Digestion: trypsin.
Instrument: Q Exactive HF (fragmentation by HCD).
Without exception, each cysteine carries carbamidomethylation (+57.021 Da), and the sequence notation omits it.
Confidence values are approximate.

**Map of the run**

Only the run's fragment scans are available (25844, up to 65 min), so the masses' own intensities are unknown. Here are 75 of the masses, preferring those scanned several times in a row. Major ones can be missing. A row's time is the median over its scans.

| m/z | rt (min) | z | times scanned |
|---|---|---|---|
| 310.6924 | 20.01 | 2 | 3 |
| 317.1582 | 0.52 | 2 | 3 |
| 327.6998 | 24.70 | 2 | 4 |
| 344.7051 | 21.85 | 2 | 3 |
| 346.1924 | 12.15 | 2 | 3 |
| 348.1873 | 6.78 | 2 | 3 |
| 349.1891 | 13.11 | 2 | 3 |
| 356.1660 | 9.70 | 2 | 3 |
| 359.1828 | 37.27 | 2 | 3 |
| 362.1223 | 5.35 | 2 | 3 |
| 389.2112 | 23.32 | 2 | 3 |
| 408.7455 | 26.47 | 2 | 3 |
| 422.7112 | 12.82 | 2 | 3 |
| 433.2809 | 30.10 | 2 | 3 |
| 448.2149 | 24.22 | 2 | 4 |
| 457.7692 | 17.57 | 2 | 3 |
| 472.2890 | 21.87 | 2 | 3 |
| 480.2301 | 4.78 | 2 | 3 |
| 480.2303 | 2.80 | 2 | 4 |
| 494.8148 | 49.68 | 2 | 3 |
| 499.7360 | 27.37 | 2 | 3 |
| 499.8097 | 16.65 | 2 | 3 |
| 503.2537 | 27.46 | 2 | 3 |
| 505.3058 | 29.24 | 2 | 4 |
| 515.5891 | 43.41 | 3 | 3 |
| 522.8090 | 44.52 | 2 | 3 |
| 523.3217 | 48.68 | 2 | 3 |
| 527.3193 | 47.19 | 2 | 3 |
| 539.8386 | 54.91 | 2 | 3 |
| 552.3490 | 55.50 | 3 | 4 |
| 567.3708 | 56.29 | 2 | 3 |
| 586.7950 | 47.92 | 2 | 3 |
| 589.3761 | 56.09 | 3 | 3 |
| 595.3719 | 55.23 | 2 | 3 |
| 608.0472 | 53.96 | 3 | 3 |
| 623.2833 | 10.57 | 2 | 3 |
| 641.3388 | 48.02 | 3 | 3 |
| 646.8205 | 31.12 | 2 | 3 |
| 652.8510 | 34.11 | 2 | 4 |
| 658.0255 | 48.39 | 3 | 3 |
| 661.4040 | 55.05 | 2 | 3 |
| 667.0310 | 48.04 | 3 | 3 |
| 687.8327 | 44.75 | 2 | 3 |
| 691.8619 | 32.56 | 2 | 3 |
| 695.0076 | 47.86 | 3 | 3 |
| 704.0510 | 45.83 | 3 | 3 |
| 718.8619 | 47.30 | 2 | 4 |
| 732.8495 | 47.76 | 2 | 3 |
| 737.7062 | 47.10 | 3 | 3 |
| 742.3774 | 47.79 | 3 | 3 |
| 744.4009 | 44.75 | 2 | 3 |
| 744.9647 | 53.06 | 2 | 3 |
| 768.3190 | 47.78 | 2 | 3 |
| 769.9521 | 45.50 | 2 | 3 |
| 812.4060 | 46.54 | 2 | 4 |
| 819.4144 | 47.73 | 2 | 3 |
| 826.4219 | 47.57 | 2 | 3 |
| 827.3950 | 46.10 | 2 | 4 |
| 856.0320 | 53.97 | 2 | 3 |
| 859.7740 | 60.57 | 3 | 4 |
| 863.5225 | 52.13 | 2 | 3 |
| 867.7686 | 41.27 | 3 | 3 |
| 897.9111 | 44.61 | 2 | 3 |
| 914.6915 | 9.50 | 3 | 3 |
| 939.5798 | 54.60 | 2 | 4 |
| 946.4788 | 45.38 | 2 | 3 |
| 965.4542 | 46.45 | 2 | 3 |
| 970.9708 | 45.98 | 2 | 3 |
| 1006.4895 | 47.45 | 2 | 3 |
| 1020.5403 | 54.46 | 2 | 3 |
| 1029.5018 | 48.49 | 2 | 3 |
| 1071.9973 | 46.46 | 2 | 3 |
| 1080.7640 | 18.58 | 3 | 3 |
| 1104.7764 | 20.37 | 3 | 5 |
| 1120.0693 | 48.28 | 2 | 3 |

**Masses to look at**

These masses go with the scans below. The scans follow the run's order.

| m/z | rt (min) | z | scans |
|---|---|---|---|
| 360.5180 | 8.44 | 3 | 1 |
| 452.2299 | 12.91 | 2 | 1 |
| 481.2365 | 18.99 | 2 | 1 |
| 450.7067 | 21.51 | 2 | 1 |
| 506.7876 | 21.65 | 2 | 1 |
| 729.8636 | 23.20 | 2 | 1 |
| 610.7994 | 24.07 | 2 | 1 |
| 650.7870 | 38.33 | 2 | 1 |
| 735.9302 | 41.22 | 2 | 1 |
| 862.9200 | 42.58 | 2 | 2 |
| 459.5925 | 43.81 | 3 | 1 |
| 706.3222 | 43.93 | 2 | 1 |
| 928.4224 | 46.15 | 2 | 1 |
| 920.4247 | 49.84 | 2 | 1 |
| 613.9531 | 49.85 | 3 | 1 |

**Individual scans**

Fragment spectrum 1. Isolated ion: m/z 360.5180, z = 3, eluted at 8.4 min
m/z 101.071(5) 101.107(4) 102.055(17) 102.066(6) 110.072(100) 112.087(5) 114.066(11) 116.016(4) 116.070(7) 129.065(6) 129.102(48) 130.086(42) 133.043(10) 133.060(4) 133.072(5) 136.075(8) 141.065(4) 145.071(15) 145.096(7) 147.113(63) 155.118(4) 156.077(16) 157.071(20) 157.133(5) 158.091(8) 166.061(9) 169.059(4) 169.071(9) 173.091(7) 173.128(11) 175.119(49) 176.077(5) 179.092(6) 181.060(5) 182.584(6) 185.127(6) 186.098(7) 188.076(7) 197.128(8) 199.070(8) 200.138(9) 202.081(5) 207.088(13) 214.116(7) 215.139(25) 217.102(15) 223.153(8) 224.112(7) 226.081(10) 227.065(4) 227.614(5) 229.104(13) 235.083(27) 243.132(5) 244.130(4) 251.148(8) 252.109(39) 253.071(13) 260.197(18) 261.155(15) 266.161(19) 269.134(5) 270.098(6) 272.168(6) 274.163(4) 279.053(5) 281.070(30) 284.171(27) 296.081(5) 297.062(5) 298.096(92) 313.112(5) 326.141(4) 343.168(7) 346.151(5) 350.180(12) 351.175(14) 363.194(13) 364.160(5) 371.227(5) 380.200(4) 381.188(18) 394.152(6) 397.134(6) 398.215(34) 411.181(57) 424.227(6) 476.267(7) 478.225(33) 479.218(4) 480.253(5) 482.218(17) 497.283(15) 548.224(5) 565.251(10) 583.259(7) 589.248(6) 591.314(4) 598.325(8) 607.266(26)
Fragment ions: y1 = 147.11; y2 = 284.17; y3 = 398.22; y4 = 497.28; y5 = 598.33; b2 = 298.10; b3 = 411.18; b4 = 482.22; b5 = 583.26; y1-H2O = 129.10; y1-NH3 = 130.09; y2-H2O = 266.16; y3-NH3 = 381.19; y4-NH3 = 480.25; b5-H2O = 565.25; a1 = 133.04; a2 = 270.10; internal VNH = 351.18; Imm-K = 101.11; Imm-H = 110.07
Assignment: CHIATVNHK
P(correct): 99%

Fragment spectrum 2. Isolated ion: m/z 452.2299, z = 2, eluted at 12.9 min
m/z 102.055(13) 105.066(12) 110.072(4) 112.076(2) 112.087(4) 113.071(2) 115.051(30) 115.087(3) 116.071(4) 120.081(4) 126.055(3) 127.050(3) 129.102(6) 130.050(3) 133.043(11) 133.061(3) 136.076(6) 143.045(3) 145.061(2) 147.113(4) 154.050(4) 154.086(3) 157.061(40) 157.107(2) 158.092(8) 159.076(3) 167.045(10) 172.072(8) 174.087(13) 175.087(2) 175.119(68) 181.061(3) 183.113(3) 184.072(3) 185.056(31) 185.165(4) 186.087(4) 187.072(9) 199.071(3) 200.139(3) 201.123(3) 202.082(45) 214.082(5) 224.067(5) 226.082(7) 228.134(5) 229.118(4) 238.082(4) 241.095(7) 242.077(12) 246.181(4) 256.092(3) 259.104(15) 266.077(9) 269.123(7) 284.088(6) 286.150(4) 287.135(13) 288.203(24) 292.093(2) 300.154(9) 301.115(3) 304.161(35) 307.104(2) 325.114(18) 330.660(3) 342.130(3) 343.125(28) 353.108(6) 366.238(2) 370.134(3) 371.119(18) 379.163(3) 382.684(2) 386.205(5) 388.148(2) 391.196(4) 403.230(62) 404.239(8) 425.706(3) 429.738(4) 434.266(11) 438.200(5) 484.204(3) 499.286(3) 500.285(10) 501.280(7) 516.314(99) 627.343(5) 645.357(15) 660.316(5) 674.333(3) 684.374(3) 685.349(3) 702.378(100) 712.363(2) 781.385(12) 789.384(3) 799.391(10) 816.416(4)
Fragment ions: y1 = 175.12; y2 = 304.16; y3 = 403.23; y4 = 516.31; y5 = 645.36; y6 = 702.38; y7 = 816.42; b2 = 202.08; b3 = 259.10; b4 = 388.15; y1-H2O = 157.11; y1-NH3 = 158.09; y2-H2O = 286.15; y2-NH3 = 287.14; y3-NH3 = 386.21; y4-NH3 = 499.29; y5-H2O = 627.34; y6-H2O = 684.37; y6-NH3 = 685.35; y7-NH3 = 799.39; b2-H2O = 184.07; b2-NH3 = 185.06; b3-H2O = 241.10; b3-NH3 = 242.08; b4-H2O = 370.13; b4-NH3 = 371.12; b5-NH3 = 484.20; a2 = 174.09; internal GE-CO = 159.08; internal NG = 172.07; internal GE = 187.07; internal VE-CO = 201.12; internal VE = 229.12; internal GEL = 300.15; internal NGE = 301.12; Imm-E = 102.06; Imm-R-NH3 = 112.09
Assignment: SNGELVER
P(correct): 99%

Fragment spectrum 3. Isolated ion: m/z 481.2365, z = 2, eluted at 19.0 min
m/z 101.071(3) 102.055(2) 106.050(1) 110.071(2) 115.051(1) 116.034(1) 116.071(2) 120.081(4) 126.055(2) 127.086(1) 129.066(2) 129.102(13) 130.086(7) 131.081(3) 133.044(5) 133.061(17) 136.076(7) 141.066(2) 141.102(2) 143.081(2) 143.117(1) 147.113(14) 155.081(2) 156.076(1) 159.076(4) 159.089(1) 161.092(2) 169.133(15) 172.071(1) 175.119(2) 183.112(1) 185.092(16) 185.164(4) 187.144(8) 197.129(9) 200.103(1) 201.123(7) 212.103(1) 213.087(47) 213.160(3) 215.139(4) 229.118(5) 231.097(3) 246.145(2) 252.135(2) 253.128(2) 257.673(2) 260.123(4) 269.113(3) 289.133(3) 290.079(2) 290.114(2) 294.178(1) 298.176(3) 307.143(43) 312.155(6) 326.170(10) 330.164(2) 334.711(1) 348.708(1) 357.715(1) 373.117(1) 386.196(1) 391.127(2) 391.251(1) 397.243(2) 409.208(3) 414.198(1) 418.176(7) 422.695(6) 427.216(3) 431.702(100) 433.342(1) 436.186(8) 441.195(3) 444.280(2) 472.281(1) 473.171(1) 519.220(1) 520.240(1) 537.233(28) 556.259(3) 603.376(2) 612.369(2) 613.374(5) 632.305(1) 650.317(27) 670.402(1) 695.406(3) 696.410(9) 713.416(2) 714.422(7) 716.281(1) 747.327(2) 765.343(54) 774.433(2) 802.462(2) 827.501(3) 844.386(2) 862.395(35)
Fragment ions: y1 = 147.11; y2 = 307.14; y3 = 436.19; y4 = 537.23; y5 = 650.32; y6 = 765.34; y7 = 862.40; y7²⁺ = 431.70; b2 = 197.13; b3 = 312.16; y1-H2O = 129.10; y1-NH3 = 130.09; y2-H2O = 289.13; y2-NH3 = 290.11; y3-H2O = 418.18; y4-H2O = 519.22; y5-H2O = 632.31; y6-H2O = 747.33; y7-H2O = 844.39; y7-H2O²⁺ = 422.70; a2 = 169.13; internal PD-CO = 185.09; internal IT-CO = 187.14; internal DI-CO = 201.12; internal PD = 213.09; internal IT = 215.14; internal DI = 229.12; internal TE = 231.10; internal EC = 290.08; internal PDI = 326.17; internal DIT = 330.16; internal TEC-H2O = 373.12; internal TEC = 391.13; internal PDIT = 427.22; internal PDITE = 556.26; Imm-E = 102.06; Imm-C(cam) = 133.04
Assignment: VPDITECK
P(correct): 99%

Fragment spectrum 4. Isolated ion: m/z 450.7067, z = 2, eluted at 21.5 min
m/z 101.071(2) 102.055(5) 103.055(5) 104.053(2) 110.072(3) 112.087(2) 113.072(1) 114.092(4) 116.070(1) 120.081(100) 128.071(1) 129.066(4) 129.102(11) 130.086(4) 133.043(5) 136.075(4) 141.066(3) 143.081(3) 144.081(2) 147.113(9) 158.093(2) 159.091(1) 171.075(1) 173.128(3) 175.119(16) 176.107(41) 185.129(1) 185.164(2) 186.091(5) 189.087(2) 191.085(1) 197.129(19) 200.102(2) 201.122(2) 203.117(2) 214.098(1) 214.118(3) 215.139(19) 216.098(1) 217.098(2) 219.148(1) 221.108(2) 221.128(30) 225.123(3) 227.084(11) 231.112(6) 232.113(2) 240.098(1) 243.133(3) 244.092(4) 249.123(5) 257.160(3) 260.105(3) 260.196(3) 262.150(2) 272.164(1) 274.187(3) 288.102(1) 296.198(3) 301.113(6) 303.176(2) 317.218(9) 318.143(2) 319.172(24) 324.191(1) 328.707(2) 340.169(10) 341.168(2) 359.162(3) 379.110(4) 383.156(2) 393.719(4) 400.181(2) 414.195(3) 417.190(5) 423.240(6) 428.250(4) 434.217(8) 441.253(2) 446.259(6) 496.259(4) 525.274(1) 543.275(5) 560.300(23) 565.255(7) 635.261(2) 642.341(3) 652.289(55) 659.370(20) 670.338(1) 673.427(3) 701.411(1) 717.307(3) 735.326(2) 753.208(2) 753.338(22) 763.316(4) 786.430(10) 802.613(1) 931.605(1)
Fragment ions: y1 = 175.12; y2 = 274.19; y3 = 434.22; y4 = 565.26; y5 = 652.29; y6 = 753.34; b2 = 249.12; y1-NH3 = 158.09; y2-NH3 = 257.16; y3-NH3 = 417.19; y5-NH3 = 635.26; y6-H2O = 735.33; b2-H2O = 231.11; b3-H2O = 318.14; a2 = 221.13; internal TS-H2O = 171.08; internal TS = 189.09; internal CV-CO = 232.11; internal CV = 260.11; internal SMC = 379.11; Imm-M = 104.05; Imm-R-NH3 = 112.09; Imm-F = 120.08; Imm-C(cam) = 133.04
Assignment: FTSMCVR
P(correct): 99%
Another precursor seems to contribute: ELVNEGLK [z=2] - y1 = 147.11; b2 = 243.13; y2 = 260.20; y3 = 317.22; y4 = 446.26; y5 = 560.30; y6 = 659.37

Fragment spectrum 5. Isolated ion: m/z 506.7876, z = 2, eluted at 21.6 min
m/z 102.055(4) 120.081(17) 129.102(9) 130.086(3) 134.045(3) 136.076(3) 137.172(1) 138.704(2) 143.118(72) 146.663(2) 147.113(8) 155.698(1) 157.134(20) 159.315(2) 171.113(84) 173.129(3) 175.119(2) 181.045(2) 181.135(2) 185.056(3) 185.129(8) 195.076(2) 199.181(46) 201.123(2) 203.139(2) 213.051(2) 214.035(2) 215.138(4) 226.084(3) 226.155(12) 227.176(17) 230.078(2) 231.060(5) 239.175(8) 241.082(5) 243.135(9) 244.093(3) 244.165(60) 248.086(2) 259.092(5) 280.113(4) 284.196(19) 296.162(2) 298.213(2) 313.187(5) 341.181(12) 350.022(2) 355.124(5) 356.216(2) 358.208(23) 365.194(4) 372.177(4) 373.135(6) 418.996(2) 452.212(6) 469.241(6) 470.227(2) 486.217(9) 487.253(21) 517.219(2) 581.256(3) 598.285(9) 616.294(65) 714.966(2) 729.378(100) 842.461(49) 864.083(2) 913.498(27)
Fragment ions: y1 = 147.11; y2 = 244.17; y3 = 358.21; y4 = 487.25; y5 = 616.29; y6 = 729.38; y6²⁺ = 365.19; y7 = 842.46; y8 = 913.50; b2 = 171.11; b3 = 284.20; y1-H2O = 129.10; y1-NH3 = 130.09; y2-H2O = 226.16; y3-NH3 = 341.18; y4-H2O = 469.24; y4-NH3 = 470.23; y5-H2O = 598.29; a2 = 143.12; internal AI-CO = 157.13; internal AI = 185.13; internal II-CO = 199.18; internal IE-CO = 215.14; internal EN-H2O = 226.08; internal II = 227.18; internal EE-H2O = 241.08; internal IE = 243.14; internal EN = 244.09; internal EE = 259.09; internal AII = 298.21; internal EEN-H2O = 355.12; internal IIE = 356.22; internal IEE = 372.18; internal EEN = 373.14; internal IEEN = 486.22; Imm-E = 102.06
Assignment: VAIIEENPK
P(correct): 99%

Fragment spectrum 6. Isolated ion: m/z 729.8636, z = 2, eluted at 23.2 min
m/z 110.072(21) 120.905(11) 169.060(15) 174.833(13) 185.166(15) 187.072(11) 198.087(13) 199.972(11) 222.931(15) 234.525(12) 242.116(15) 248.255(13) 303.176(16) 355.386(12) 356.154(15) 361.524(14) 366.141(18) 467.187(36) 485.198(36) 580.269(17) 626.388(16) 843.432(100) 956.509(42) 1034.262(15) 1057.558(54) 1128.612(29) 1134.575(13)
Fragment ions: y3 = 303.18; y8 = 843.43; y9 = 956.51; y10 = 1057.56; y11 = 1128.61; b2 = 187.07; b2-H2O = 169.06; b6-H2O = 485.20
Assignment: EGGSATIIPNSEGAR
P(correct): 90%

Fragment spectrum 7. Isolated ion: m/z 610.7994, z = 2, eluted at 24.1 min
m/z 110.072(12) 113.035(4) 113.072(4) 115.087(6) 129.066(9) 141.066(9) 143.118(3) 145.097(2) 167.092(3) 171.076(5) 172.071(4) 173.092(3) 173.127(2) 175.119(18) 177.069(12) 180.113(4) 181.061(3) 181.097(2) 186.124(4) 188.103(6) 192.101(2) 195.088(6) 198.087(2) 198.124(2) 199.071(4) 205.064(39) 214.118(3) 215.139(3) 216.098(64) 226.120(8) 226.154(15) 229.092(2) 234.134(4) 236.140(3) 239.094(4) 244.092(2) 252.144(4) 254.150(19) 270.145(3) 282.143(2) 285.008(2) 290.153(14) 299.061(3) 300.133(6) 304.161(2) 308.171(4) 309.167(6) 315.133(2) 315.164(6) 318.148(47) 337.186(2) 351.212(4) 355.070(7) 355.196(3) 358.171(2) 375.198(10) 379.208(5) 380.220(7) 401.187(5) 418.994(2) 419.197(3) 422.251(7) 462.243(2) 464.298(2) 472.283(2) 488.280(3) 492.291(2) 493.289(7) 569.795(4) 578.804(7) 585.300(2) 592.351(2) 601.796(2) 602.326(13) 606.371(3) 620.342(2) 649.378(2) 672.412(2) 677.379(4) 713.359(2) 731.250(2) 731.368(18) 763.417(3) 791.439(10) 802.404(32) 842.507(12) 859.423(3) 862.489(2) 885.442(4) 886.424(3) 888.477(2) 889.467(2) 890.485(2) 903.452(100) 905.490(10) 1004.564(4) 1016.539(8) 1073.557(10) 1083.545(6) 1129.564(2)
Fragment ions: y1 = 175.12; y2 = 304.16; y3 = 375.20; y4 = 488.28; y5 = 602.33; y6 = 731.37; y7 = 802.40; y8 = 903.45; y9 = 1016.54; y10 = 1073.56; b2 = 205.06; b3 = 318.15; b4 = 419.20; y3-NH3 = 358.17; y5-NH3 = 585.30; y6-H2O = 713.36; y8-H2O = 885.44; y8-NH3 = 886.42; b2-CH4SO = 141.07; b3-CH4SO = 254.15; b4-CH4SO = 355.20; b4-H2O = 401.19; a2 = 177.07; a3 = 290.15; prec-CH4SO²⁺ = 578.80; prec-H2O²⁺ = 601.80; internal TA-CO = 145.10; internal TA = 173.09; internal IT = 215.14; internal EN-CO = 216.10; internal EN = 244.09
Assignment: M[Oxidation]GITAENIAER
P(correct): 99%

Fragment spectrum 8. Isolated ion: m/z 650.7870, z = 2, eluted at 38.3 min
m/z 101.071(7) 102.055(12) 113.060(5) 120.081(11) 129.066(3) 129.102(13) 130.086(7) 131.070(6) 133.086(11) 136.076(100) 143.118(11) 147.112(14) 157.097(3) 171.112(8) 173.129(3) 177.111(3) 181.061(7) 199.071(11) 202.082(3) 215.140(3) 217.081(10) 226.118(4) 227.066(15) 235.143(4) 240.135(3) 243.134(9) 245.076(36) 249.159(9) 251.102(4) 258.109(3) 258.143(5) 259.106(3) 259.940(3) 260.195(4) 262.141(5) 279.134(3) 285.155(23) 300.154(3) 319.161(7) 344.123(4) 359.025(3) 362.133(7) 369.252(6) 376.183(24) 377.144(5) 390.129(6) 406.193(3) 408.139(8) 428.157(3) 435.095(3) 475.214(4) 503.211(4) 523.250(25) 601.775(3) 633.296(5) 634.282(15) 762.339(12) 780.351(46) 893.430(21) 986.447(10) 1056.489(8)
Fragment ions: y1 = 147.11; y2 = 262.14; y3 = 319.16; y4 = 376.18; y5 = 523.25; y7 = 780.35; y8 = 893.43; y9 = 1056.49; b2 = 245.08; b3 = 408.14; y1-H2O = 129.10; y1-NH3 = 130.09; y6-H2O = 633.30; y6-NH3 = 634.28; y7-H2O = 762.34; b2-H2O = 227.07; b3-H2O = 390.13; b4-H2O = 503.21; a1 = 102.06; a2 = 217.08; internal LE-CO = 215.14; internal LE = 243.13; internal EQ = 258.11; internal FGGD = 377.14; internal YLE = 406.19; Imm-Q = 101.07; Imm-F = 120.08; Imm-Y = 136.08
Assignment: EDYLEQFGGDK
P(correct): 99%

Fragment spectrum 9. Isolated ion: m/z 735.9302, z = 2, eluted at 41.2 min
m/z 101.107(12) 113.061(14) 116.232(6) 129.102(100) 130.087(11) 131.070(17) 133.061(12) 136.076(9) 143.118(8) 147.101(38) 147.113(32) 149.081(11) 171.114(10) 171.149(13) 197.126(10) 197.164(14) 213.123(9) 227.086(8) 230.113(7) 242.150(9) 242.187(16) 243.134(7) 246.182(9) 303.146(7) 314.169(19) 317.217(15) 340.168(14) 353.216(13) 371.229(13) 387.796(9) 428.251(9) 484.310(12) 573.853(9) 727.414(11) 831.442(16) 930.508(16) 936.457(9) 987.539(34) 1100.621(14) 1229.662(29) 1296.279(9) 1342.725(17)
Fragment ions: y1 = 147.11; y2 = 246.18; y3 = 317.22; y8 = 831.44; y9 = 930.51; y10 = 987.54; y11 = 1100.62; y12 = 1229.66; b2 = 242.19; b3 = 371.23; b4 = 484.31; b8²⁺ = 428.25; y1-H2O = 129.10; y1-NH3 = 130.09; b3-H2O = 353.22; a1 = 101.11; prec-NH3²⁺ = 727.41; internal LE = 243.13
Assignment: KLEIGVNTLADAVK
P(correct): 99%

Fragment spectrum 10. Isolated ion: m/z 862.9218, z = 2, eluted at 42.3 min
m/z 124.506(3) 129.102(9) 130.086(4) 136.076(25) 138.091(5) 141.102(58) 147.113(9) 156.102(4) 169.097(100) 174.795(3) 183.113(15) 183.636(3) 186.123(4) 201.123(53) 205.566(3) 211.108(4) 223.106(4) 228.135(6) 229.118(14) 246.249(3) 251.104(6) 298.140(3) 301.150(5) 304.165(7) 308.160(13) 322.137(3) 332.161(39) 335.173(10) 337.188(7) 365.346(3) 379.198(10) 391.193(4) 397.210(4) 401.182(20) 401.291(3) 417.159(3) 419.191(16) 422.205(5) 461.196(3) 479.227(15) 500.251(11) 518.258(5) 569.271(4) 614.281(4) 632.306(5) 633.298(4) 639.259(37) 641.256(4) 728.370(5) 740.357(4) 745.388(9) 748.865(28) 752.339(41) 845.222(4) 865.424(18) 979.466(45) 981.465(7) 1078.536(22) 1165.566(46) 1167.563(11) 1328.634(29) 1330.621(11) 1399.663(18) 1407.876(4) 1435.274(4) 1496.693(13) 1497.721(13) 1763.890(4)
Fragment ions: y1 = 147.11; y3 = 335.17; y4 = 422.21; y5 = 479.23; y6 = 639.26; y7 = 752.34; y8 = 865.42; y9 = 979.47; y10 = 1078.54; y11 = 1165.57; y12 = 1328.63; y13 = 1399.66; y14²⁺ = 748.87; b2 = 229.12; b4 = 397.21; y1-H2O = 129.10; y1-NH3 = 130.09; y14-NH3²⁺ = 740.36; b2-H2O = 211.11; b3-H2O = 308.16; b4-H2O = 379.20; a2 = 201.12; internal PA-CO = 141.10; internal PA = 169.10; internal YS-CO = 223.11; internal NI = 228.14; internal YS = 251.10; internal SVN = 301.15; internal AYS = 322.14; internal PAY = 332.16; internal PAYS = 419.19; internal PAYSV = 518.26; internal PAYSVN = 632.31; Imm-Y = 136.08
Assignment: EVPAYSVNIICGSGMK
P(correct): 99%

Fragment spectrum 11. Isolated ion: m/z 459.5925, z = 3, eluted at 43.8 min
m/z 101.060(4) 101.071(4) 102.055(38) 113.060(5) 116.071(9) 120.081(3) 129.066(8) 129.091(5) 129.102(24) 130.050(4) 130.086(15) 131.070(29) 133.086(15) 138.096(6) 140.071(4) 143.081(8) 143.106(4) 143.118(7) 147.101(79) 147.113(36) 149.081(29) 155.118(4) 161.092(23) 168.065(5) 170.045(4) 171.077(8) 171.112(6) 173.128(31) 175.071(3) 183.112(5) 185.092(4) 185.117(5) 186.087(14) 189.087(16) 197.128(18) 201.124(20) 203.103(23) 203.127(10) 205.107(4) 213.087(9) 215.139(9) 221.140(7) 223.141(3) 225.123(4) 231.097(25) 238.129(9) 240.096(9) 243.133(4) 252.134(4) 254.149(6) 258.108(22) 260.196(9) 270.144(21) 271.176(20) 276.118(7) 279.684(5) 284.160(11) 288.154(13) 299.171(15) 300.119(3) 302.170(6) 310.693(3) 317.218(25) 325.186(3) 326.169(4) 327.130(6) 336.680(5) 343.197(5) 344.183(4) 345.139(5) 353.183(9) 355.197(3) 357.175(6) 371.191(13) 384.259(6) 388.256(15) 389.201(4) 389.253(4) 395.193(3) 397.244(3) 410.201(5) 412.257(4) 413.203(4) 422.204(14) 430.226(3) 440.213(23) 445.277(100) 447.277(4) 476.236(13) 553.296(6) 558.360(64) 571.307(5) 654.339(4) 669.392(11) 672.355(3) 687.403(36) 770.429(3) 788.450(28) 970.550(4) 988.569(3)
Fragment ions: y1 = 147.11; y2 = 260.20; y3 = 317.22; y4 = 388.26; y5 = 445.28; y5²⁺ = 223.14; y6 = 558.36; y6²⁺ = 279.68; y7 = 687.40; y8 = 788.45; y10 = 988.57; b2 = 189.09; b3 = 276.12; b4 = 389.20; b5 = 476.24; y1-H2O = 129.10; y1-NH3 = 130.09; y7-H2O = 669.39; y10-H2O = 970.55; b2-H2O = 171.08; b3-H2O = 258.11; b4-H2O = 371.19; b6-H2O = 571.31; b7-H2O = 672.36; a2 = 161.09; internal GA-CO = 101.07; internal GA = 129.07; internal IG-CO = 143.12; internal IG = 171.11; internal SL-CO = 173.13; internal SS = 175.07; internal SL-H2O = 183.11; internal GAG = 186.09; internal IT-H2O = 197.13; internal SL = 201.12; internal TE-CO = 203.10; internal TE-H2O = 213.09; internal IT = 215.14; internal EI-H2O = 225.12; internal TE = 231.10; internal EI = 243.13; internal SSL-H2O = 270.14; internal SIT-H2O = 284.16; internal SSL = 288.15; internal IGAG = 299.17; internal SIT = 302.17; internal ITE-H2O = 326.17; internal ITE = 344.18; Imm-E = 102.06
Assignment: TSSLSITEIGAGLK
P(correct): 99%

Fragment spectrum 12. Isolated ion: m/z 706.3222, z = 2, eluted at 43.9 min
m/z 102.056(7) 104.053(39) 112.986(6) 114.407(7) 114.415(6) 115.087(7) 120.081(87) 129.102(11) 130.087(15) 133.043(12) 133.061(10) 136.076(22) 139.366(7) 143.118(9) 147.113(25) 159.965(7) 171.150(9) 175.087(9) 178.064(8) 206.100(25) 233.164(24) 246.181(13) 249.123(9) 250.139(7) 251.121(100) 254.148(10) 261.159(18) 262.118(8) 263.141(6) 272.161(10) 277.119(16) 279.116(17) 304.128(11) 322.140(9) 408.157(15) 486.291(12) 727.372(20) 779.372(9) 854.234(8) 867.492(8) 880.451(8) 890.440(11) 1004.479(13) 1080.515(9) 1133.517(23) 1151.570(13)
Fragment ions: y1 = 147.11; y2 = 246.18; y6 = 727.37; y7 = 890.44; y8 = 1004.48; y9 = 1133.52; b2 = 279.12; b3 = 408.16; y1-H2O = 129.10; y1-NH3 = 130.09; a2 = 251.12; internal FE-CO = 249.12; internal NF = 262.12; internal FE = 277.12; Imm-E = 102.06; Imm-M = 104.05; Imm-F = 120.08; Imm-Y = 136.08
Assignment: MFENYGYNFVK
P(correct): 99%

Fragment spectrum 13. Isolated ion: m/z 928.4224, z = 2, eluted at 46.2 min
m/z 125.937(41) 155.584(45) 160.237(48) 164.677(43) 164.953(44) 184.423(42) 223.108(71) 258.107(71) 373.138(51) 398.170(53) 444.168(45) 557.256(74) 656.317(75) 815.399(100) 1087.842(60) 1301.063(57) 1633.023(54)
Fragment ions: y2 = 223.11; b3 = 258.11; b5 = 444.17; b6 = 557.26; b7 = 656.32
Assignment: AGEADLVIAGGTESM[Oxidation]SGAGF
P(correct): 90%

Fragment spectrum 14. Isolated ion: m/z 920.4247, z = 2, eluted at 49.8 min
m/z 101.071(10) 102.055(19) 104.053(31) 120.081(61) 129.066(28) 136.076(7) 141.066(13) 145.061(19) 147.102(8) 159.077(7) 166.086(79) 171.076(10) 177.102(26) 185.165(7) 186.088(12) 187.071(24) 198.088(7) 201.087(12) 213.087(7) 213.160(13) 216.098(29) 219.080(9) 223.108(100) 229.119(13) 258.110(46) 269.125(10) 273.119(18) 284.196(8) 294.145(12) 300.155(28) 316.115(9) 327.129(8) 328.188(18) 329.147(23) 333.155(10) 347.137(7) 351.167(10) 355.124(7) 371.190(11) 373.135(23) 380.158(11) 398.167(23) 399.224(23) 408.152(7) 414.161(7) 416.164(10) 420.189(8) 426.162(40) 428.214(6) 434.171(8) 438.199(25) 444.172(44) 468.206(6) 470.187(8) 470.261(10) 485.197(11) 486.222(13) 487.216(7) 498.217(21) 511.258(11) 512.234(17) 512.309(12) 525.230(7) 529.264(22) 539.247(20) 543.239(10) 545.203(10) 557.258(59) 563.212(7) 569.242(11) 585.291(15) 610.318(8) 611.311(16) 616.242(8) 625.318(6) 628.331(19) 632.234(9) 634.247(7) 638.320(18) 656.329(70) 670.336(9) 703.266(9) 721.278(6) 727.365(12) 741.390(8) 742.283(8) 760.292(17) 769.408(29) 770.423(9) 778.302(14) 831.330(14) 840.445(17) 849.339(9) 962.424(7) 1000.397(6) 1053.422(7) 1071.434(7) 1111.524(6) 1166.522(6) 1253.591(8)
Relative to scan 13, this peptide measures about 16.00 Da lighter. The peaks in common include that scan's b3, b5, b6, b7 and y2.
Fragment ions: y1 = 166.09; y2 = 223.11; y3 = 294.15; y4 = 351.17; y5 = 438.20; y6 = 569.24; y11 = 1000.40; y12 = 1071.43; b2 = 129.07; b3 = 258.11; b4 = 329.15; b5 = 444.17; b6 = 557.26; b7 = 656.33; b8 = 769.41; b9 = 840.45; y4-H2O = 333.16; y5-H2O = 420.19; y12-H2O = 1053.42; y13-H2O = 1166.52; b5-H2O = 426.16; b6-H2O = 539.25; b7-H2O = 638.32; b14-H2O = 1253.59; a2 = 101.07; a6 = 529.26; a7 = 628.33; internal GT-H2O = 141.07; internal SG = 145.06; internal GT = 159.08; internal LV-CO = 185.17; internal AGG = 186.09; internal GE = 187.07; internal GGT-H2O = 198.09; internal EA = 201.09; internal LV = 213.16; internal GGT = 216.10; internal SM = 219.08; internal DL = 229.12; internal SGAG = 273.12; internal VIA = 284.20; internal ADL = 300.16; internal EAD = 316.12; internal DLV = 328.19; internal MSGA = 347.14; internal GEAD = 373.14; internal ADLV = 399.22; Imm-E = 102.06; Imm-M = 104.05; Imm-F = 120.08
Assignment: AGEADLVIAGGTESMSGAGF
P(correct): 99%

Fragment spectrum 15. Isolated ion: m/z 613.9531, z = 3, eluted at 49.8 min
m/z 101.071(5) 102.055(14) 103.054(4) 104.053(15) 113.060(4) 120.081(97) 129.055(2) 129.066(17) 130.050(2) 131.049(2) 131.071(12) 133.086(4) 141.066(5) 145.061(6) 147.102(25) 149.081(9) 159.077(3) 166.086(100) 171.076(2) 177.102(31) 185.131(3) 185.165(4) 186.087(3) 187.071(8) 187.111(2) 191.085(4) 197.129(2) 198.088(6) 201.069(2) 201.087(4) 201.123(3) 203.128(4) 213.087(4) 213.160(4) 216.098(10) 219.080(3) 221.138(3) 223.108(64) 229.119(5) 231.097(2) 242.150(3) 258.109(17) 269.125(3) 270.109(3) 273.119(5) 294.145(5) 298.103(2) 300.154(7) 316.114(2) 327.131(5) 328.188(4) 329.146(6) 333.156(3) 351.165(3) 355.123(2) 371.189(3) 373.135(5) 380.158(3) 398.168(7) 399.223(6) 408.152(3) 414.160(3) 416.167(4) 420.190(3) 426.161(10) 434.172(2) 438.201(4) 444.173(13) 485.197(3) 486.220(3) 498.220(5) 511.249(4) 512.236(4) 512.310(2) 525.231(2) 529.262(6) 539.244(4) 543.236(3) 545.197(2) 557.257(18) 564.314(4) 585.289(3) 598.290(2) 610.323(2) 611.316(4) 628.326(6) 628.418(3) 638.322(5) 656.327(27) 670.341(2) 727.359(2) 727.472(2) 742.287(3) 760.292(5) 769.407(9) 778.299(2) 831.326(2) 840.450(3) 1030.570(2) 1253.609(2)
The same neutral mass as scan 14, in a different charge state and at about the same time. Shared peaks include that scan's b7, b8, b9, y1, y2, y3, y4 and y5.
Fragment ions: y1 = 166.09; y2 = 223.11; y3 = 294.15; y4 = 351.17; y5 = 438.20; b2 = 129.07; b3 = 258.11; b4 = 329.15; b5 = 444.17; b6 = 557.26; b7 = 656.33; b8 = 769.41; b9 = 840.45; y4-H2O = 333.16; y5-H2O = 420.19; b5-H2O = 426.16; b6-H2O = 539.24; b14-H2O = 1253.61; a2 = 101.07; a6 = 529.26; internal GT-H2O = 141.07; internal SG = 145.06; internal GT = 159.08; internal IA = 185.13; internal LV-CO = 185.17; internal AGG = 186.09; internal GE = 187.07; internal SM-CO = 191.09; internal GGT-H2O = 198.09; internal SM-H2O = 201.07; internal EA = 201.09; internal DL-CO = 201.12; internal TE-H2O = 213.09; internal LV = 213.16; internal GGT = 216.10; internal SM = 219.08; internal DL = 229.12; internal TE = 231.10; internal IAG = 242.15; internal SGAG = 273.12; internal EAD-H2O = 298.10; internal ADL = 300.15; internal EAD = 316.11; internal DLV = 328.19; internal GEAD = 373.14; internal ADLV = 399.22; Imm-E = 102.06; Imm-M = 104.05; Imm-F = 120.08
Assignment: AGEADLVIAGGTESMSGAGF
P(correct): 99%

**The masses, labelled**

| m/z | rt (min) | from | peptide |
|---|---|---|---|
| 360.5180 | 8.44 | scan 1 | CHIATVNHK |
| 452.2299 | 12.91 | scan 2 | SNGELVER |
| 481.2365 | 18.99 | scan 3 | VPDITECK |
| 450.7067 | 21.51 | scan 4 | FTSMCVR |
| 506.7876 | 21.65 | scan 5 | VAIIEENPK |
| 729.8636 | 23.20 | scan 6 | EGGSATIIPNSEGAR |
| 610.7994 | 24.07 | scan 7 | M[Oxidation]GITAENIAER |
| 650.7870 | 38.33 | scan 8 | EDYLEQFGGDK |
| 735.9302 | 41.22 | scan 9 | KLEIGVNTLADAVK |
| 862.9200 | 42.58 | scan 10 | EVPAYSVNIICGSGMK |
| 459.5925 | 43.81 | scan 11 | TSSLSITEIGAGLK |
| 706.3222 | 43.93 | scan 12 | MFENYGYNFVK |
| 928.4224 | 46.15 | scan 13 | AGEADLVIAGGTESM[Oxidation]SGAGF |
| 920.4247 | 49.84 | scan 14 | AGEADLVIAGGTESMSGAGF |
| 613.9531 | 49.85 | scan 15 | AGEADLVIAGGTESMSGAGF |